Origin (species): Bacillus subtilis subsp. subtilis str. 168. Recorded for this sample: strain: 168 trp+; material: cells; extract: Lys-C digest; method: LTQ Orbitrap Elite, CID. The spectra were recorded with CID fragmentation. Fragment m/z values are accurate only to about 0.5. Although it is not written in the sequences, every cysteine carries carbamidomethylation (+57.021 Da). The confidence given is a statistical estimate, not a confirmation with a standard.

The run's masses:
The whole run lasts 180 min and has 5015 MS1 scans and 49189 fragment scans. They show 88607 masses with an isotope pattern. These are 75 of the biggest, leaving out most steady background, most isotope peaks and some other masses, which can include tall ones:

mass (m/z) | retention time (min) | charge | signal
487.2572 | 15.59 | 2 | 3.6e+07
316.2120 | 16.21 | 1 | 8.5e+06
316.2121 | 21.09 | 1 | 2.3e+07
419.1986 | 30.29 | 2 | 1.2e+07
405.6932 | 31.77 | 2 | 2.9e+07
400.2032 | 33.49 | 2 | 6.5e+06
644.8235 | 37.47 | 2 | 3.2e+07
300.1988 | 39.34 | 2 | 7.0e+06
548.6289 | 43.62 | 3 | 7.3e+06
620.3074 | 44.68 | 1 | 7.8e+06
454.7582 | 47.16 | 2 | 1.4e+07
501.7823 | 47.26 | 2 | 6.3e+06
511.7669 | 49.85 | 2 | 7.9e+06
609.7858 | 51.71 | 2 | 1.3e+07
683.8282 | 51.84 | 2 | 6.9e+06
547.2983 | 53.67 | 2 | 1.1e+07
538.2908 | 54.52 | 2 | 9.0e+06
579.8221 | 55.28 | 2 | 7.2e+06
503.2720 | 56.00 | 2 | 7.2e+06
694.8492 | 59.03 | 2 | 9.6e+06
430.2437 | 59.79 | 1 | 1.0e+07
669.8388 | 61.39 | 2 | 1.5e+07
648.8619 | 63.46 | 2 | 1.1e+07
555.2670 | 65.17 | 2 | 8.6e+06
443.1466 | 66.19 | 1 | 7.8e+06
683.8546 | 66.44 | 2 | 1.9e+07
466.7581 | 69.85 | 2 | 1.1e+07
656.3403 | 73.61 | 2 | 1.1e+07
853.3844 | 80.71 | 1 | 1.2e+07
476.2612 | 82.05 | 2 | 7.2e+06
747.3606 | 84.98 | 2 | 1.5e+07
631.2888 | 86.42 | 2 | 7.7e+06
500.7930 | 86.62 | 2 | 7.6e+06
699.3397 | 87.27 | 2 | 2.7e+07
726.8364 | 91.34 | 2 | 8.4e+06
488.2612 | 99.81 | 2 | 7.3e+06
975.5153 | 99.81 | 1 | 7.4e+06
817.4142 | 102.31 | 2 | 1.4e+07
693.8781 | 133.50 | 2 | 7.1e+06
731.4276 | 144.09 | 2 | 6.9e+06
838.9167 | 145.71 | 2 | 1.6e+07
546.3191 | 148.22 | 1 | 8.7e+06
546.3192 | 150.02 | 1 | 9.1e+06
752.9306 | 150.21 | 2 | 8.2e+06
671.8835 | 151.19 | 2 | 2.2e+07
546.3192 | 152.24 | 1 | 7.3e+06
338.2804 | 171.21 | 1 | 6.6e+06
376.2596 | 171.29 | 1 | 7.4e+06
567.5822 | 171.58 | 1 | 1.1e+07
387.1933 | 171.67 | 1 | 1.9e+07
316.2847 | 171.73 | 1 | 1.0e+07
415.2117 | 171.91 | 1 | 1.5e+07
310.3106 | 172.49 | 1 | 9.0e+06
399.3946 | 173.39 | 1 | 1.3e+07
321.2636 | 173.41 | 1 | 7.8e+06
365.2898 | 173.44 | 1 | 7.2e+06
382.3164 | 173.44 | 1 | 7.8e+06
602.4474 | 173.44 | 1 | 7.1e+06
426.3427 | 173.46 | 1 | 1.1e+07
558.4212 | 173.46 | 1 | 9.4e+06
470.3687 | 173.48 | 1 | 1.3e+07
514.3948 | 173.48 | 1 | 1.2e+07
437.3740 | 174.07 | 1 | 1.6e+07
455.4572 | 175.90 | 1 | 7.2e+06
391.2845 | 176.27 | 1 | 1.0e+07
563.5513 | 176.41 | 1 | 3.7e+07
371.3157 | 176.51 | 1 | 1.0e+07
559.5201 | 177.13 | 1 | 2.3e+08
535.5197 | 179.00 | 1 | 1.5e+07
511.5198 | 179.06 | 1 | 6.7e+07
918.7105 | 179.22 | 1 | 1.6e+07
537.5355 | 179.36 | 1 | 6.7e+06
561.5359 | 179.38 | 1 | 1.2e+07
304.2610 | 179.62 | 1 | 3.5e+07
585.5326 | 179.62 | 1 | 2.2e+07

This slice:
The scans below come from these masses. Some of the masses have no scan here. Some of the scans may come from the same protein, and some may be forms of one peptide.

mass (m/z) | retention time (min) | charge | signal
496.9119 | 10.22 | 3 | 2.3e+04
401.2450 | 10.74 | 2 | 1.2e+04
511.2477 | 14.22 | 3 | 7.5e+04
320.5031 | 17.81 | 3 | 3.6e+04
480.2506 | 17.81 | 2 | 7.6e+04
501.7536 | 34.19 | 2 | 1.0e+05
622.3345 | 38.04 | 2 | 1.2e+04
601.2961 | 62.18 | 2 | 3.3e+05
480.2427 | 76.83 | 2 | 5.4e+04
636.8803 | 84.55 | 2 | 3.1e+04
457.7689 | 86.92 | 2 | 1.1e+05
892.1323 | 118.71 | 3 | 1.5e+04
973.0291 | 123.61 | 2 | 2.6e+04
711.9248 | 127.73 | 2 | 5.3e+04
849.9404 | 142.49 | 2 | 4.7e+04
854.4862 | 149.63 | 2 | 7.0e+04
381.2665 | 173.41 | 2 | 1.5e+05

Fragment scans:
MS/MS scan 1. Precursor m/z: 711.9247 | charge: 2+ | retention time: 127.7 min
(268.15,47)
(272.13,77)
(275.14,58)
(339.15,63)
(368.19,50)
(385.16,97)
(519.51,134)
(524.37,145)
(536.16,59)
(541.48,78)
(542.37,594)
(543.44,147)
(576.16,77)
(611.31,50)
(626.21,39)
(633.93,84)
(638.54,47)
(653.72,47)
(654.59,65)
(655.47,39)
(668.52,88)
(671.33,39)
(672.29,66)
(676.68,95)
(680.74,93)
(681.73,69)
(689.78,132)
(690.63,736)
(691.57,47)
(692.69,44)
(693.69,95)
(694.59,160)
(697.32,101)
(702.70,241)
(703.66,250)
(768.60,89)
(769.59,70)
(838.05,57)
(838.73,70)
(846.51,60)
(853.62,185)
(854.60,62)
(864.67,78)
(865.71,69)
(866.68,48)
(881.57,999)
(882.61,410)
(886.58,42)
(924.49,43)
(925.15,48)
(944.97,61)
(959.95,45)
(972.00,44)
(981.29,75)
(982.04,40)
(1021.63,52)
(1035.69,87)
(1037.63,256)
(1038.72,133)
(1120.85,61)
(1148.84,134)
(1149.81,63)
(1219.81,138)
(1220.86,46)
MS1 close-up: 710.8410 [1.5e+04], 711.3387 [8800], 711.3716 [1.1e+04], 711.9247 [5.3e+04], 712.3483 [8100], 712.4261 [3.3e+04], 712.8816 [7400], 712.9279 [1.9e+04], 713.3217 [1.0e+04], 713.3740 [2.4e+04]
Fragment annotation:
275.14: y3 +AGK
542.37: y6 +PGI
882.61: y10
633.93: y13++ +IRD
541.48: b4
654.59: b5 +I
768.60: b7 +GG
881.57: b8 +I
1035.69: b10 +PG
1148.84: b11 +I
1219.81: b12 +A
638.54: y7-NH3
853.62: a8
1120.85: a11
385.16: y9++ or b7++
524.37: b4-NH3 or y6-H2O
694.59: b6-NH3 or y8-H2O
543.44: y6 13C
1149.81: b11 13C
1220.86: b12 13C
Ranked matches:
#1 (+43.01)-IIRDIGGIPGIAGK (likely)
Protein: Ferredoxin--NADP reductase 1 (ycgT, O31475), if the peptide is right

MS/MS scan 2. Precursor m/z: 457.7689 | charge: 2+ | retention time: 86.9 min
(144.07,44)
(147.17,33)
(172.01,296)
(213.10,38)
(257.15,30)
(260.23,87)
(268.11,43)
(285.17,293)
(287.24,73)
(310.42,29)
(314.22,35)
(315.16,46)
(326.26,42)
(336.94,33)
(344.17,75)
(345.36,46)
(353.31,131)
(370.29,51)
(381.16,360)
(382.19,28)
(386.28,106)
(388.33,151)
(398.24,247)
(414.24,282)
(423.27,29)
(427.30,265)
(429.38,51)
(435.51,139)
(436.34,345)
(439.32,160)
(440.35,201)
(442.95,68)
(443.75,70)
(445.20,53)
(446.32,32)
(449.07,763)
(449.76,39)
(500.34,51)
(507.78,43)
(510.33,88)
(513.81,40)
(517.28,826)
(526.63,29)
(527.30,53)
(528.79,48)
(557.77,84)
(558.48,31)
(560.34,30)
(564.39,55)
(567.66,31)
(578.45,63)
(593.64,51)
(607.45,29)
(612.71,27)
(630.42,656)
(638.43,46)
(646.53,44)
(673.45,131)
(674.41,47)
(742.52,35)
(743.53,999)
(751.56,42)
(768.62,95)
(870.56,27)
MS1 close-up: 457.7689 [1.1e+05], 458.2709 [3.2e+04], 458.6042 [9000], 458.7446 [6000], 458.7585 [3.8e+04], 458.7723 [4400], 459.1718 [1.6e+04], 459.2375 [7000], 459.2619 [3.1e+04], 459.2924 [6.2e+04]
Fragment annotation:
147.17: y1 +K
260.23: y2 +L
388.33: y3 +Q
517.28: y4 +E
630.42: y5 +I
743.53: y6 +L
172.01: b1 +(+43.01)-Q
285.17: b2 +L
398.24: b3 +I
527.30: b4 +E
500.34: y4-NH3
268.11: b2-NH3
381.16: b3-NH3
510.33: b4-NH3
638.43: b5-NH3
144.07: a1
257.15: a2
449.07: prec-H2O++
382.19: b3-NH3 13C
Ranked matches:
#1 (+43.01)-QLIEQLK (very likely)
Protein: Ferredoxin--NADP reductase 1 (ycgT, O31475)

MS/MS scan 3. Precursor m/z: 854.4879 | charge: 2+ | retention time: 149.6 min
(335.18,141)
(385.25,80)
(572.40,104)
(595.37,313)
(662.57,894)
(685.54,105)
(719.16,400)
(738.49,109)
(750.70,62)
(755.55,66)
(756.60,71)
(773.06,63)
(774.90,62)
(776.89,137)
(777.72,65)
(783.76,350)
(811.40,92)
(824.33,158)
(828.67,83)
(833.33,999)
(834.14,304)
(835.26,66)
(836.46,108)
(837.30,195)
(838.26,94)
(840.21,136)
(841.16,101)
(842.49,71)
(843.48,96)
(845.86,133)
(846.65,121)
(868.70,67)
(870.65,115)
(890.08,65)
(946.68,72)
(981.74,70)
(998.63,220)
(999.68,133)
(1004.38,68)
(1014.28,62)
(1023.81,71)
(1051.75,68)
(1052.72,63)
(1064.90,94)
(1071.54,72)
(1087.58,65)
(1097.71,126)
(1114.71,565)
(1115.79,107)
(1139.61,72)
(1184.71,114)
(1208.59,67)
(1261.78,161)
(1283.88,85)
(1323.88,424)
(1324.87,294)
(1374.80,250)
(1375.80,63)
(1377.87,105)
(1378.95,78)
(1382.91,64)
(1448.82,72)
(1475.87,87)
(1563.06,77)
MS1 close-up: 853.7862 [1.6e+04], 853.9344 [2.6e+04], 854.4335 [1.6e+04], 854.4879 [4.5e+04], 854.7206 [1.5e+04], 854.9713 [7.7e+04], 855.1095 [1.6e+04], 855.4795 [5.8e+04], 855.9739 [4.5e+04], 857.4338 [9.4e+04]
Fragment annotation:
572.40: y5
685.54: y6 +I
756.60: y7 +A
870.65: y8 +N
998.63: y9 +Q
1097.71: y10 +V
1323.88: y12 +PE
662.57: y12++
719.16: y13++ +L
783.76: y14++ +E
385.25: b3 +(+43.01)-VEL
1023.81: b9
1377.87: b12 +IQI
1448.82: b13 +A
981.74: y9-NH3
845.86: prec-H2O++
999.68: y9 13C
1324.87: y12 13C
1378.95: b12 13C
Ranked matches:
#1 (+43.01)-VELPEVQNAIQIALK (very likely)
Protein: Nucleotide-binding protein BSU11020 (yitK, O06746)

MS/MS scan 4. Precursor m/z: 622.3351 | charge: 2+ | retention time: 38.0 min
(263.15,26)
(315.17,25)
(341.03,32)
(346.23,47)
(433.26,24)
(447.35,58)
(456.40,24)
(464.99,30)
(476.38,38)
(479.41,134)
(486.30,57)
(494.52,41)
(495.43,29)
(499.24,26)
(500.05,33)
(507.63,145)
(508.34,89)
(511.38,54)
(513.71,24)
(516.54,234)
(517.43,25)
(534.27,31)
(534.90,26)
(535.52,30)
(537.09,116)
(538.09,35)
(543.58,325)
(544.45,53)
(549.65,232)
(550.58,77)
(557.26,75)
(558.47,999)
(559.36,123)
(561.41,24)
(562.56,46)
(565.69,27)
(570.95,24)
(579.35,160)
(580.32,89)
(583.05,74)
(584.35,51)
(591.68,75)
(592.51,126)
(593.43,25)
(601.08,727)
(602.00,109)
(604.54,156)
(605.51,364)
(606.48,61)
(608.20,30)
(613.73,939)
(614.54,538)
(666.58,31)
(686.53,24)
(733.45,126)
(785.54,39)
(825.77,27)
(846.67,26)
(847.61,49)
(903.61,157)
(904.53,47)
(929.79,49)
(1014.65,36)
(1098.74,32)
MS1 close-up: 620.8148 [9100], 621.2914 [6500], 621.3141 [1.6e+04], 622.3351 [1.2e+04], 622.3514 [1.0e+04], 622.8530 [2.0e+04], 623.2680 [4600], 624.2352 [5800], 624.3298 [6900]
Fragment annotation:
447.35: y4
733.45: y6 +DK(+43.01)
903.61: y8 +GI
516.54: y9++ +Q
511.38: b5
549.65: b10++
315.17: y3-NH3
613.73: prec-H2O++
904.53: y8 13C
Ranked matches:
#1 LVQGIDK(+43.01)DNAK (likely)
Protein: Nucleotide-binding protein BSU11020 (yitK, O06746), if the peptide is right

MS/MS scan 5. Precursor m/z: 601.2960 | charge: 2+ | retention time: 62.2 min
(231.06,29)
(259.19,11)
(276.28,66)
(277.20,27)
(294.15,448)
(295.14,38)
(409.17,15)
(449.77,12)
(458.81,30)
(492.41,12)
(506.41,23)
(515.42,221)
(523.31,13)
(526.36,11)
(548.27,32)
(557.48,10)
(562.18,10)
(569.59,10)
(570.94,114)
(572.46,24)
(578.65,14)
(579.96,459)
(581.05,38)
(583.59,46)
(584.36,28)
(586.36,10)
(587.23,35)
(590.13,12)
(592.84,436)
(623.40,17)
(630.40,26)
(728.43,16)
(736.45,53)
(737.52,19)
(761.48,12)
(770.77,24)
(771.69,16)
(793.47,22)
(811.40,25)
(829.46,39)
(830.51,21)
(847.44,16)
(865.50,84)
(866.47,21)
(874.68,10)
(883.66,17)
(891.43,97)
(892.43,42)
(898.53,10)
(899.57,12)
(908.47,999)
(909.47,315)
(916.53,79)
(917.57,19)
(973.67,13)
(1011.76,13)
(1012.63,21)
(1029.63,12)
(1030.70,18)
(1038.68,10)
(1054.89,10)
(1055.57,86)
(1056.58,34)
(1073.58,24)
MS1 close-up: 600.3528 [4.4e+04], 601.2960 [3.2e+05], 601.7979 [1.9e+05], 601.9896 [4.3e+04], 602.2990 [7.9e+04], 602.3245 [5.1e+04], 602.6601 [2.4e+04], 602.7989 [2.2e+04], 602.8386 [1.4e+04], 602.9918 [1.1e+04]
Fragment annotation:
294.15: y2 +FK
572.46: y4 +YD
829.46: y6 +TR
916.53: y7 +S
458.81: y7++
515.42: y8++ +I
630.40: b5
793.47: b6 +Y
908.47: b7 +D
1055.57: b8 +F
276.28: y2-H2O
811.40: y6-H2O
1012.63: y8-NH3
891.43: b7-NH3
830.51: y6 13C
892.43: b7-NH3 13C
909.47: b7 13C
917.57: y7 13C
1056.58: b8 13C
Ranked matches:
#1 (+43.01)-EISTRYDFK (very likely)
Protein: Nucleotide-binding protein BSU11020 (yitK, O06746)

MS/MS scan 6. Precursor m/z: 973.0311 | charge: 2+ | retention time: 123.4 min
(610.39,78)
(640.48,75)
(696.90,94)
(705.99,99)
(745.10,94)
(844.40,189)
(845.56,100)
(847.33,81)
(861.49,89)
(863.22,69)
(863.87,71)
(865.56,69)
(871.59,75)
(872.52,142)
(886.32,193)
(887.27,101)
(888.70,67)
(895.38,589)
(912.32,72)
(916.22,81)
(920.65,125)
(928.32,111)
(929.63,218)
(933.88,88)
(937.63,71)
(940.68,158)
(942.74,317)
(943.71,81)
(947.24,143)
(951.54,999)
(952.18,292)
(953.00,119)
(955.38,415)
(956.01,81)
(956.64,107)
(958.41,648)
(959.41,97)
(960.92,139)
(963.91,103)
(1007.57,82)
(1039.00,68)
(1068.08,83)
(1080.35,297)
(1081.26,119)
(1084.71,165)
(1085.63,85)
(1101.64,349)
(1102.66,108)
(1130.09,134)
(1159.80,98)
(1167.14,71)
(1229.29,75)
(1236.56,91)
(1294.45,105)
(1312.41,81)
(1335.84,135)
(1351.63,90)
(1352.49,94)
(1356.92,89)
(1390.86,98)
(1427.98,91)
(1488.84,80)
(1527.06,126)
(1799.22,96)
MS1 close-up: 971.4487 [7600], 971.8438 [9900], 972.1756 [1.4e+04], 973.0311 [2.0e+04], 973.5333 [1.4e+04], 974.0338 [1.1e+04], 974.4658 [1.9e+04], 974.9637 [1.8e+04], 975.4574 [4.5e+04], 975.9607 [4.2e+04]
Fragment annotation: none
Ranked matches: unknown

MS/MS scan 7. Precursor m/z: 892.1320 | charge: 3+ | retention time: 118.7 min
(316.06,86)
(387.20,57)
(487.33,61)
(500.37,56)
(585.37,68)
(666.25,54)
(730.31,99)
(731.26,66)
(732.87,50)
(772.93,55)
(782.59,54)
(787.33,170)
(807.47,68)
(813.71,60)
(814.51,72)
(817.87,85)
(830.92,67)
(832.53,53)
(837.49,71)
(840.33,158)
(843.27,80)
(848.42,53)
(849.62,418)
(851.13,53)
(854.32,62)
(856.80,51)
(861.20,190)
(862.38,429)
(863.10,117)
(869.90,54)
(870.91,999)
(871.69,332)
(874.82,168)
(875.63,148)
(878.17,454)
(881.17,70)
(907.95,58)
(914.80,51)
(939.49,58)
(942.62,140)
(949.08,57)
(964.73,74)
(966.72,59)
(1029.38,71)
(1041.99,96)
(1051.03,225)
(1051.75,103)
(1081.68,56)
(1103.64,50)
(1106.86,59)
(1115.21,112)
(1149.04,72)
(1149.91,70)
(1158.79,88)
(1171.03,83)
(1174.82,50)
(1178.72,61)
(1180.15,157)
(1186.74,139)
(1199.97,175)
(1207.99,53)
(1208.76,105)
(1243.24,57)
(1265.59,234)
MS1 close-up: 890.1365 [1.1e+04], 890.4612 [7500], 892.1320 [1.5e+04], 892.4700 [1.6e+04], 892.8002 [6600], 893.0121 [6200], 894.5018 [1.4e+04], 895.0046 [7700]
Fragment annotation:
861.20: y8
832.53: y14++
881.17: y15++ +P
1208.76: y21++
787.33: b13++
851.13: b14++ +Q
964.73: b16++ +LN
1051.03: b18++ +GD
1115.21: b19++ +E
730.31: y7-NH3
1041.99: b18-NH3++ or b18-H2O++
1171.03: b20-NH3++ or b20-H2O++
Ranked matches:
#1 (+43.01)-QSSVRVLTPYRLEQLNGDEEGIK (likely)
Protein: Ferredoxin--NADP reductase 1 (ycgT, O31475), if the peptide is right

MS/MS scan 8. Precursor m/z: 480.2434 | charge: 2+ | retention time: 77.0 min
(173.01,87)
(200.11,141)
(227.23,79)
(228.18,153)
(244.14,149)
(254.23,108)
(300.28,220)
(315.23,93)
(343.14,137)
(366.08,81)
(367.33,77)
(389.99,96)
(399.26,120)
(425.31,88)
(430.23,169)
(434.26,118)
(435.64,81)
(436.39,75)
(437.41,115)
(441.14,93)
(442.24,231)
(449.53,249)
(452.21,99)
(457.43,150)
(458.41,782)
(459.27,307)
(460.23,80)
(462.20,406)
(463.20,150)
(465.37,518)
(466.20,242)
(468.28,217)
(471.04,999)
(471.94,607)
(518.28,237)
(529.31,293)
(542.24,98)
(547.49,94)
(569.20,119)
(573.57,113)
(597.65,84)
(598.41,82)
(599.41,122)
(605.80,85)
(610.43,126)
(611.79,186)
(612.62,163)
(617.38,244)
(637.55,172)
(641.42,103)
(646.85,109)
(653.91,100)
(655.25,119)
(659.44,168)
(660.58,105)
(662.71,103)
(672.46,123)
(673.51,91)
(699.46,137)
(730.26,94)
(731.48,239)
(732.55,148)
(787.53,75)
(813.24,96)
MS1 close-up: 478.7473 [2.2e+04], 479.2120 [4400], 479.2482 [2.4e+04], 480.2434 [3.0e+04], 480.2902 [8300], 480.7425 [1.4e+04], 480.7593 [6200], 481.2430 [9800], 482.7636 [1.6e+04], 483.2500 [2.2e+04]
Fragment annotation:
518.28: y5
617.38: y6 +V
787.53: y8 +AV
173.01: b1 +(+43.01)-E
244.14: b2 +A
343.14: b3 +V
442.24: b4 +V
529.31: b5 +S
699.46: b7 +VA
227.23: b2-NH3
315.23: a3
471.04: prec-H2O++
Ranked matches:
#1 (+43.01)-EAVVSVAQN (very likely)
Protein: Ketol-acid reductoisomerase (NADP(+)) (ilvC, P37253)

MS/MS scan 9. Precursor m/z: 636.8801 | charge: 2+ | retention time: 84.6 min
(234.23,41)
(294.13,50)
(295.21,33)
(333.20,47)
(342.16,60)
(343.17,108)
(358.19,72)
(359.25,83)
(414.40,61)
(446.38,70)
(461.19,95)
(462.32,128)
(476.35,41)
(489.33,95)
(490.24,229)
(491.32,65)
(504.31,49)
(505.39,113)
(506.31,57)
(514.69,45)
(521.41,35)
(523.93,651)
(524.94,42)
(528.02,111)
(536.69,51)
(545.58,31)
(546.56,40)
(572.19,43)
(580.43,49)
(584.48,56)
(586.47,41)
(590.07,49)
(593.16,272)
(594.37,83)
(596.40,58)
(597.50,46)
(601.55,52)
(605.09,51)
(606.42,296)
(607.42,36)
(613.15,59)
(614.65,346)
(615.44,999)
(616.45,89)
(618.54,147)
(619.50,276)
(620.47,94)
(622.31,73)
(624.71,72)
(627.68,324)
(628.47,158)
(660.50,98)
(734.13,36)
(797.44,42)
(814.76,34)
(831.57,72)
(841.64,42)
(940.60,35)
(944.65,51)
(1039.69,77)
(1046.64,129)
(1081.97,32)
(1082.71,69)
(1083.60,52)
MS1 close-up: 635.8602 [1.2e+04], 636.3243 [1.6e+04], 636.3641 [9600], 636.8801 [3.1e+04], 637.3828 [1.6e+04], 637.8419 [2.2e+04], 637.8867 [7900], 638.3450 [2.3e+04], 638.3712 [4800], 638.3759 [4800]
Fragment annotation:
234.23: y2 +SK
333.20: y3 +V
446.38: y4 +L
660.50: y6 +DV
831.57: y7 +K(+43.01)
944.65: y8 +L
580.43: y10++ +SQ
940.60: b8
1039.69: b9 +V
528.02: y9-H2O++
596.40: b5-NH3
627.68: prec-H2O++
Ranked matches:
#1 LSQLK(+43.01)DVLVSK (very likely)
Protein: Nucleotide-binding protein BSU11020 (yitK, O06746)

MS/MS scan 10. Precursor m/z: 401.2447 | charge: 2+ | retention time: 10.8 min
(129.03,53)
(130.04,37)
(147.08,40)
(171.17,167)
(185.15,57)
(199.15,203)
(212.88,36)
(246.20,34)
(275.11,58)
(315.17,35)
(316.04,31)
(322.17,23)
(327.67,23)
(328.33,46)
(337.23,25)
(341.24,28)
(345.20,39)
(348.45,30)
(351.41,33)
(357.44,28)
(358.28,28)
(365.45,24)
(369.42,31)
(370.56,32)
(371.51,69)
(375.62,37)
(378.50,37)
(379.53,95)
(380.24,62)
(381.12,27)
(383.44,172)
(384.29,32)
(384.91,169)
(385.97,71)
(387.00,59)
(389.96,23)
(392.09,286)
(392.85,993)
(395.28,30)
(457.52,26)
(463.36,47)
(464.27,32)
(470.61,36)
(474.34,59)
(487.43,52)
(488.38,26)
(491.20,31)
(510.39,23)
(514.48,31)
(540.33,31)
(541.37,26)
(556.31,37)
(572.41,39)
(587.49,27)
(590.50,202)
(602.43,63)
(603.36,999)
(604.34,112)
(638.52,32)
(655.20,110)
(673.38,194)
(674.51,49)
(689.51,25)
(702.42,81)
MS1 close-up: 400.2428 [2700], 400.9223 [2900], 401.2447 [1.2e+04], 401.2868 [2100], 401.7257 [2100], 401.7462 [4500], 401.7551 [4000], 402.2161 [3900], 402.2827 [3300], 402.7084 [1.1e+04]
Fragment annotation:
147.08: y1 +K
246.20: y2 +V
603.36: y5 +DAK(+43.01)
702.42: y6 +V
199.15: b2 +VV
556.31: b5 +DAK(+43.01)
171.17: a2
392.09: prec-H2O++
604.34: y5 13C
Ranked matches:
#1 VVDAK(+43.01)VK (very likely)
Protein: Ketol-acid reductoisomerase (NADP(+)) (ilvC, P37253)

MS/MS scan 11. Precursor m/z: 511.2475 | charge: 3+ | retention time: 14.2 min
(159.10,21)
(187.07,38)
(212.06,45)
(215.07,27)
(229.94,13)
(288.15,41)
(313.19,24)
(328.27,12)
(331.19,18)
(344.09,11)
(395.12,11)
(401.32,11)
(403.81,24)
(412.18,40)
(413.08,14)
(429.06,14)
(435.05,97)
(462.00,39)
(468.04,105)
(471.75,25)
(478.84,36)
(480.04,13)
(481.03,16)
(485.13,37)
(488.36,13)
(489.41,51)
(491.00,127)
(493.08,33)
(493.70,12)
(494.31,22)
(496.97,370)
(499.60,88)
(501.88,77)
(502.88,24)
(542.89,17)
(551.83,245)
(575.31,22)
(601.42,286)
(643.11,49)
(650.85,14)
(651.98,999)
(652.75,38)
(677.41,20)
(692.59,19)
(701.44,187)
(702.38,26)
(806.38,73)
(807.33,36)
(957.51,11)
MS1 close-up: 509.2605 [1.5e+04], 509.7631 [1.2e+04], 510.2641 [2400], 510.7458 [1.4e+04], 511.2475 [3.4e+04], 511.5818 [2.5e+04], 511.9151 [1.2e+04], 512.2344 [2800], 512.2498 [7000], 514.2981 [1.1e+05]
Fragment annotation:
575.31: y5
288.15: y5++
471.75: y8++ +HTE
601.42: y10++ +VC
651.98: y11++ +T
435.05: y11+++
701.44: y12++ +V
468.04: y12+++
212.06: b2-H2O
313.19: b3-H2O
412.18: b4-H2O
413.08: b4-H2O 13C
Ranked matches:
#1 (+43.01)-SVTVCHTESGQRK (very likely)
Protein: Ferredoxin--NADP reductase 1 (ycgT, O31475)

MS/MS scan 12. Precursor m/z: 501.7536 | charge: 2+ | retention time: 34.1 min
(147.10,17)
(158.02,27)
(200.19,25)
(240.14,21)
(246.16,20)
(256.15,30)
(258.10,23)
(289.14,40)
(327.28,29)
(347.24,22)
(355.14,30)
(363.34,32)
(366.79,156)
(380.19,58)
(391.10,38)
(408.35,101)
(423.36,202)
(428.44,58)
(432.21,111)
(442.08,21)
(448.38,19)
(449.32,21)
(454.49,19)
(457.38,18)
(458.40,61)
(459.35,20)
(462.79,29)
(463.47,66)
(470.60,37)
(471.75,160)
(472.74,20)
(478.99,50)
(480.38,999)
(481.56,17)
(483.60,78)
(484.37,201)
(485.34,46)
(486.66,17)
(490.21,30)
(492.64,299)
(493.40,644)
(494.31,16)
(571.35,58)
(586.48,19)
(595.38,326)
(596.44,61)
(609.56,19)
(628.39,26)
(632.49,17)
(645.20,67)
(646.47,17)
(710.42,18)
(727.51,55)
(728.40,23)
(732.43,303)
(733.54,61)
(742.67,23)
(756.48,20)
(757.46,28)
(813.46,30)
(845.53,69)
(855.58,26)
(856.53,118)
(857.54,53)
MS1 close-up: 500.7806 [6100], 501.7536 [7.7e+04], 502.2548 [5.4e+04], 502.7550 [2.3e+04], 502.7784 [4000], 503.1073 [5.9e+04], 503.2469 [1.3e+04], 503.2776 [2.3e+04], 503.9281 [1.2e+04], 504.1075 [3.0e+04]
Fragment annotation:
432.21: y4
595.38: y5 +Y
732.43: y6 +H
366.79: y6++
845.53: y7 +L
423.36: y7++
408.35: b3 +(+43.01)-NLH
571.35: b4 +Y
628.39: b5 +G
727.51: b6 +V
856.53: b7 +E
380.19: a3
492.64: prec-H2O++
596.44: y5 13C
728.40: b6 13C
733.54: y6 13C
857.54: b7 13C
Ranked matches:
#1 (+43.01)-NLHYGVEK (very likely)
Protein: Ferredoxin--NADP reductase 1 (ycgT, O31475)

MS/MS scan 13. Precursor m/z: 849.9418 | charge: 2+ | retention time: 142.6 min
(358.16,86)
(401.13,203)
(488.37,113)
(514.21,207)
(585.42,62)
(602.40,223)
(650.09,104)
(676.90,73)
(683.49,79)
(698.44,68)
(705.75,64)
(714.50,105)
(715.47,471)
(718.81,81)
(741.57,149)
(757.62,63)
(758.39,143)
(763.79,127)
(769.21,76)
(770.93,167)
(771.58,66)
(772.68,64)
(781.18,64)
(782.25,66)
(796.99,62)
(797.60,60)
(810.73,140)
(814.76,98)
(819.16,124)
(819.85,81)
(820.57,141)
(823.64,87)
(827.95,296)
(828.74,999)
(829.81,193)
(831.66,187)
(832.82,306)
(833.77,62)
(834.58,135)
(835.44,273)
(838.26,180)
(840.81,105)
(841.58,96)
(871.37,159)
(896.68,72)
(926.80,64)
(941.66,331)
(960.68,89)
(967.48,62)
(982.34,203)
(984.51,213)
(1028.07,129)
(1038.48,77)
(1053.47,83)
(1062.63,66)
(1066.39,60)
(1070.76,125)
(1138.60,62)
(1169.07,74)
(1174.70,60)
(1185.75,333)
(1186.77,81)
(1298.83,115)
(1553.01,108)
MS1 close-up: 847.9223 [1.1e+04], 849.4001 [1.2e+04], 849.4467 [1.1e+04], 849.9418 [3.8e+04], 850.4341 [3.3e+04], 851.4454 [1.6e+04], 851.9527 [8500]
Fragment annotation:
488.37: y4
602.40: y5 +N
715.47: y6 +I
828.74: y7 +I
941.66: y8 +L
1070.76: y9 +E
1185.75: y10 +D
1298.83: y11 +I
650.09: y11++
714.50: y12++ +E
770.93: y13++ +I
401.13: b3 +(+43.01)-DIE
514.21: b4 +I
758.39: b6 +DE
871.37: b7 +L
984.51: b8 +I
1553.01: b13
585.42: y5-NH3
698.44: y6-NH3
840.81: prec-H2O++
829.81: y7 13C
1186.77: y10 13C
Ranked matches:
#1 (+43.01)-DIEIDELIINHGFK (very likely)
Protein: Ferredoxin--NADP reductase 1 (ycgT, O31475)

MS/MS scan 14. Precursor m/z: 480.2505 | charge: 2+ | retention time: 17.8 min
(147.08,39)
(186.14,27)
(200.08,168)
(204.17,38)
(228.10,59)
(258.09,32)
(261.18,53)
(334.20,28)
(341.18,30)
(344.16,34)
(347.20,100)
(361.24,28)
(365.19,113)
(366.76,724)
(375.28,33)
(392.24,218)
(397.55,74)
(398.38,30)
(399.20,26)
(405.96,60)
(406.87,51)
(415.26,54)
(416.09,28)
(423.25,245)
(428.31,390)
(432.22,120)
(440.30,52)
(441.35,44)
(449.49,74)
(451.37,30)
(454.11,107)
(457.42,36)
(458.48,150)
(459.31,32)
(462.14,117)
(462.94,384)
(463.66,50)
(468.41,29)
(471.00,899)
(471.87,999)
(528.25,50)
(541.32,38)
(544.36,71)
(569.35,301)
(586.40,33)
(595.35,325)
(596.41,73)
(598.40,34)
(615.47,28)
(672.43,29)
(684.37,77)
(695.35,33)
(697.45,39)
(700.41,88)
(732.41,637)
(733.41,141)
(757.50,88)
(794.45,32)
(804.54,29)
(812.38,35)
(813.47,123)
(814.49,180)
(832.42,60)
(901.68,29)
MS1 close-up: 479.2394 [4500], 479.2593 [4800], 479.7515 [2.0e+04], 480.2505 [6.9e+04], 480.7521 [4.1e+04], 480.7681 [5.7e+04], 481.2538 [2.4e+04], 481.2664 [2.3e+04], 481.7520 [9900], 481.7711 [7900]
Relative to scan 12, this peptide measures about 43.01 Da lighter. Shared peaks include that scan's y4, y5, y6, y6++ and y7++. Moved by the same mass: scan 12's b3 to 365.19, b4 to 528.25, b6 to 684.37, b7 to 813.47.
Fragment annotation:
147.08: y1 +K
375.28: y3 +VE
432.22: y4 +G
595.35: y5 +Y
732.41: y6 +H
366.76: y6++
423.25: y7++ +L
228.10: b2 +NL
365.19: b3 +H
528.25: b4 +Y
684.37: b6 +GV
813.47: b7 +E
258.09: y2-H2O
415.26: y4-NH3
347.20: b3-H2O
200.08: a2
471.00: prec-H2O++
596.41: y5 13C
733.41: y6 13C
Ranked matches:
#1 NLHYGVEK (near certain)
Protein: Ferredoxin--NADP reductase 1 (ycgT, O31475)

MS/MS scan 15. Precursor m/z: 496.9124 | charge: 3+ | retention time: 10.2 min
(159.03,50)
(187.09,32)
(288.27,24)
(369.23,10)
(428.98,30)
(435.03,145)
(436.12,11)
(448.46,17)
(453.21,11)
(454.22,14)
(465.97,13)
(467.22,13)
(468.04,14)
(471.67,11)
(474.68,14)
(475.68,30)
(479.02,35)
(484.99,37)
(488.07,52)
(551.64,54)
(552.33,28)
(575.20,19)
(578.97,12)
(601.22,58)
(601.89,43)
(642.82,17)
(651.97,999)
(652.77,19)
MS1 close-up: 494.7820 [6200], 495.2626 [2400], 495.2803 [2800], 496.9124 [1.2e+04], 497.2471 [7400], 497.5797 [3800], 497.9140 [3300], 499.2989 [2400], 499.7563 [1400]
Relative to scan 11, this peptide measures about 43.01 Da lighter. Recurring here: scan 11's y10++, y11++ and y11+++.
Fragment annotation:
488.07: y4
551.64: y9++
601.22: y10++ +V
651.97: y11++ +T
435.03: y11+++
187.09: b2 +SV
159.03: a2
Ranked matches:
#1 SVTVCHTESGQRK (near certain)
Protein: Ferredoxin--NADP reductase 1 (ycgT, O31475)

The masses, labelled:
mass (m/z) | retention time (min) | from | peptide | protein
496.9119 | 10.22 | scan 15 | SVTVCHTESGQRK | ycgT
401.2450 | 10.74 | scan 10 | VVDAK(+43.01)VK | ilvC
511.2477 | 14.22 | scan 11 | (+43.01)-SVTVCHTESGQRK | ycgT
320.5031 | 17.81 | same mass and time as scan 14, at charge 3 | NLHYGVEK | ycgT
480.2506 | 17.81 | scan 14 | NLHYGVEK | ycgT
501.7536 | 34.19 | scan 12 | (+43.01)-NLHYGVEK | ycgT
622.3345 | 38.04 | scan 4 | LVQGIDK(+43.01)DNAK (uncertain) | yitK, if the peptide is right
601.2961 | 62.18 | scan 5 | (+43.01)-EISTRYDFK | yitK
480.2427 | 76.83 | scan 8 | (+43.01)-EAVVSVAQN | ilvC
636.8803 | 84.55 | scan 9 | LSQLK(+43.01)DVLVSK | yitK
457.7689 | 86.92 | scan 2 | (+43.01)-QLIEQLK | ycgT
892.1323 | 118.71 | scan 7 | (+43.01)-QSSVRVLTPYRLEQLNGDEEGIK (uncertain) | ycgT, if the peptide is right
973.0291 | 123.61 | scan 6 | no label | -
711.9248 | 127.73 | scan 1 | (+43.01)-IIRDIGGIPGIAGK (uncertain) | ycgT, if the peptide is right
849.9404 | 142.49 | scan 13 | (+43.01)-DIEIDELIINHGFK | ycgT
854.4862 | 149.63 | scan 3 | (+43.01)-VELPEVQNAIQIALK | yitK
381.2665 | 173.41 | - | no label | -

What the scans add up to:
- Scans 2, 11, 12, 13, 14 and 15: 4 peptides of Ferredoxin--NADP reductase 1 (ycgT, O31475). These scans cover residues 68-74, 142-149 and 225-251 of its 336 residues. Scans 1 and 7 may belong here too.
- Scans 3, 5 and 9: 3 peptides of Nucleotide-binding protein BSU11020 (yitK, O06746). These scans cover residues 13-36 and 59-69 of its 163 residues. Scan 4 may belong here too.
- Scans 8 and 10: 2 peptides of Ketol-acid reductoisomerase (NADP(+)) (ilvC, P37253). These scans cover residues 265-271 and 334-342 of its 342 residues.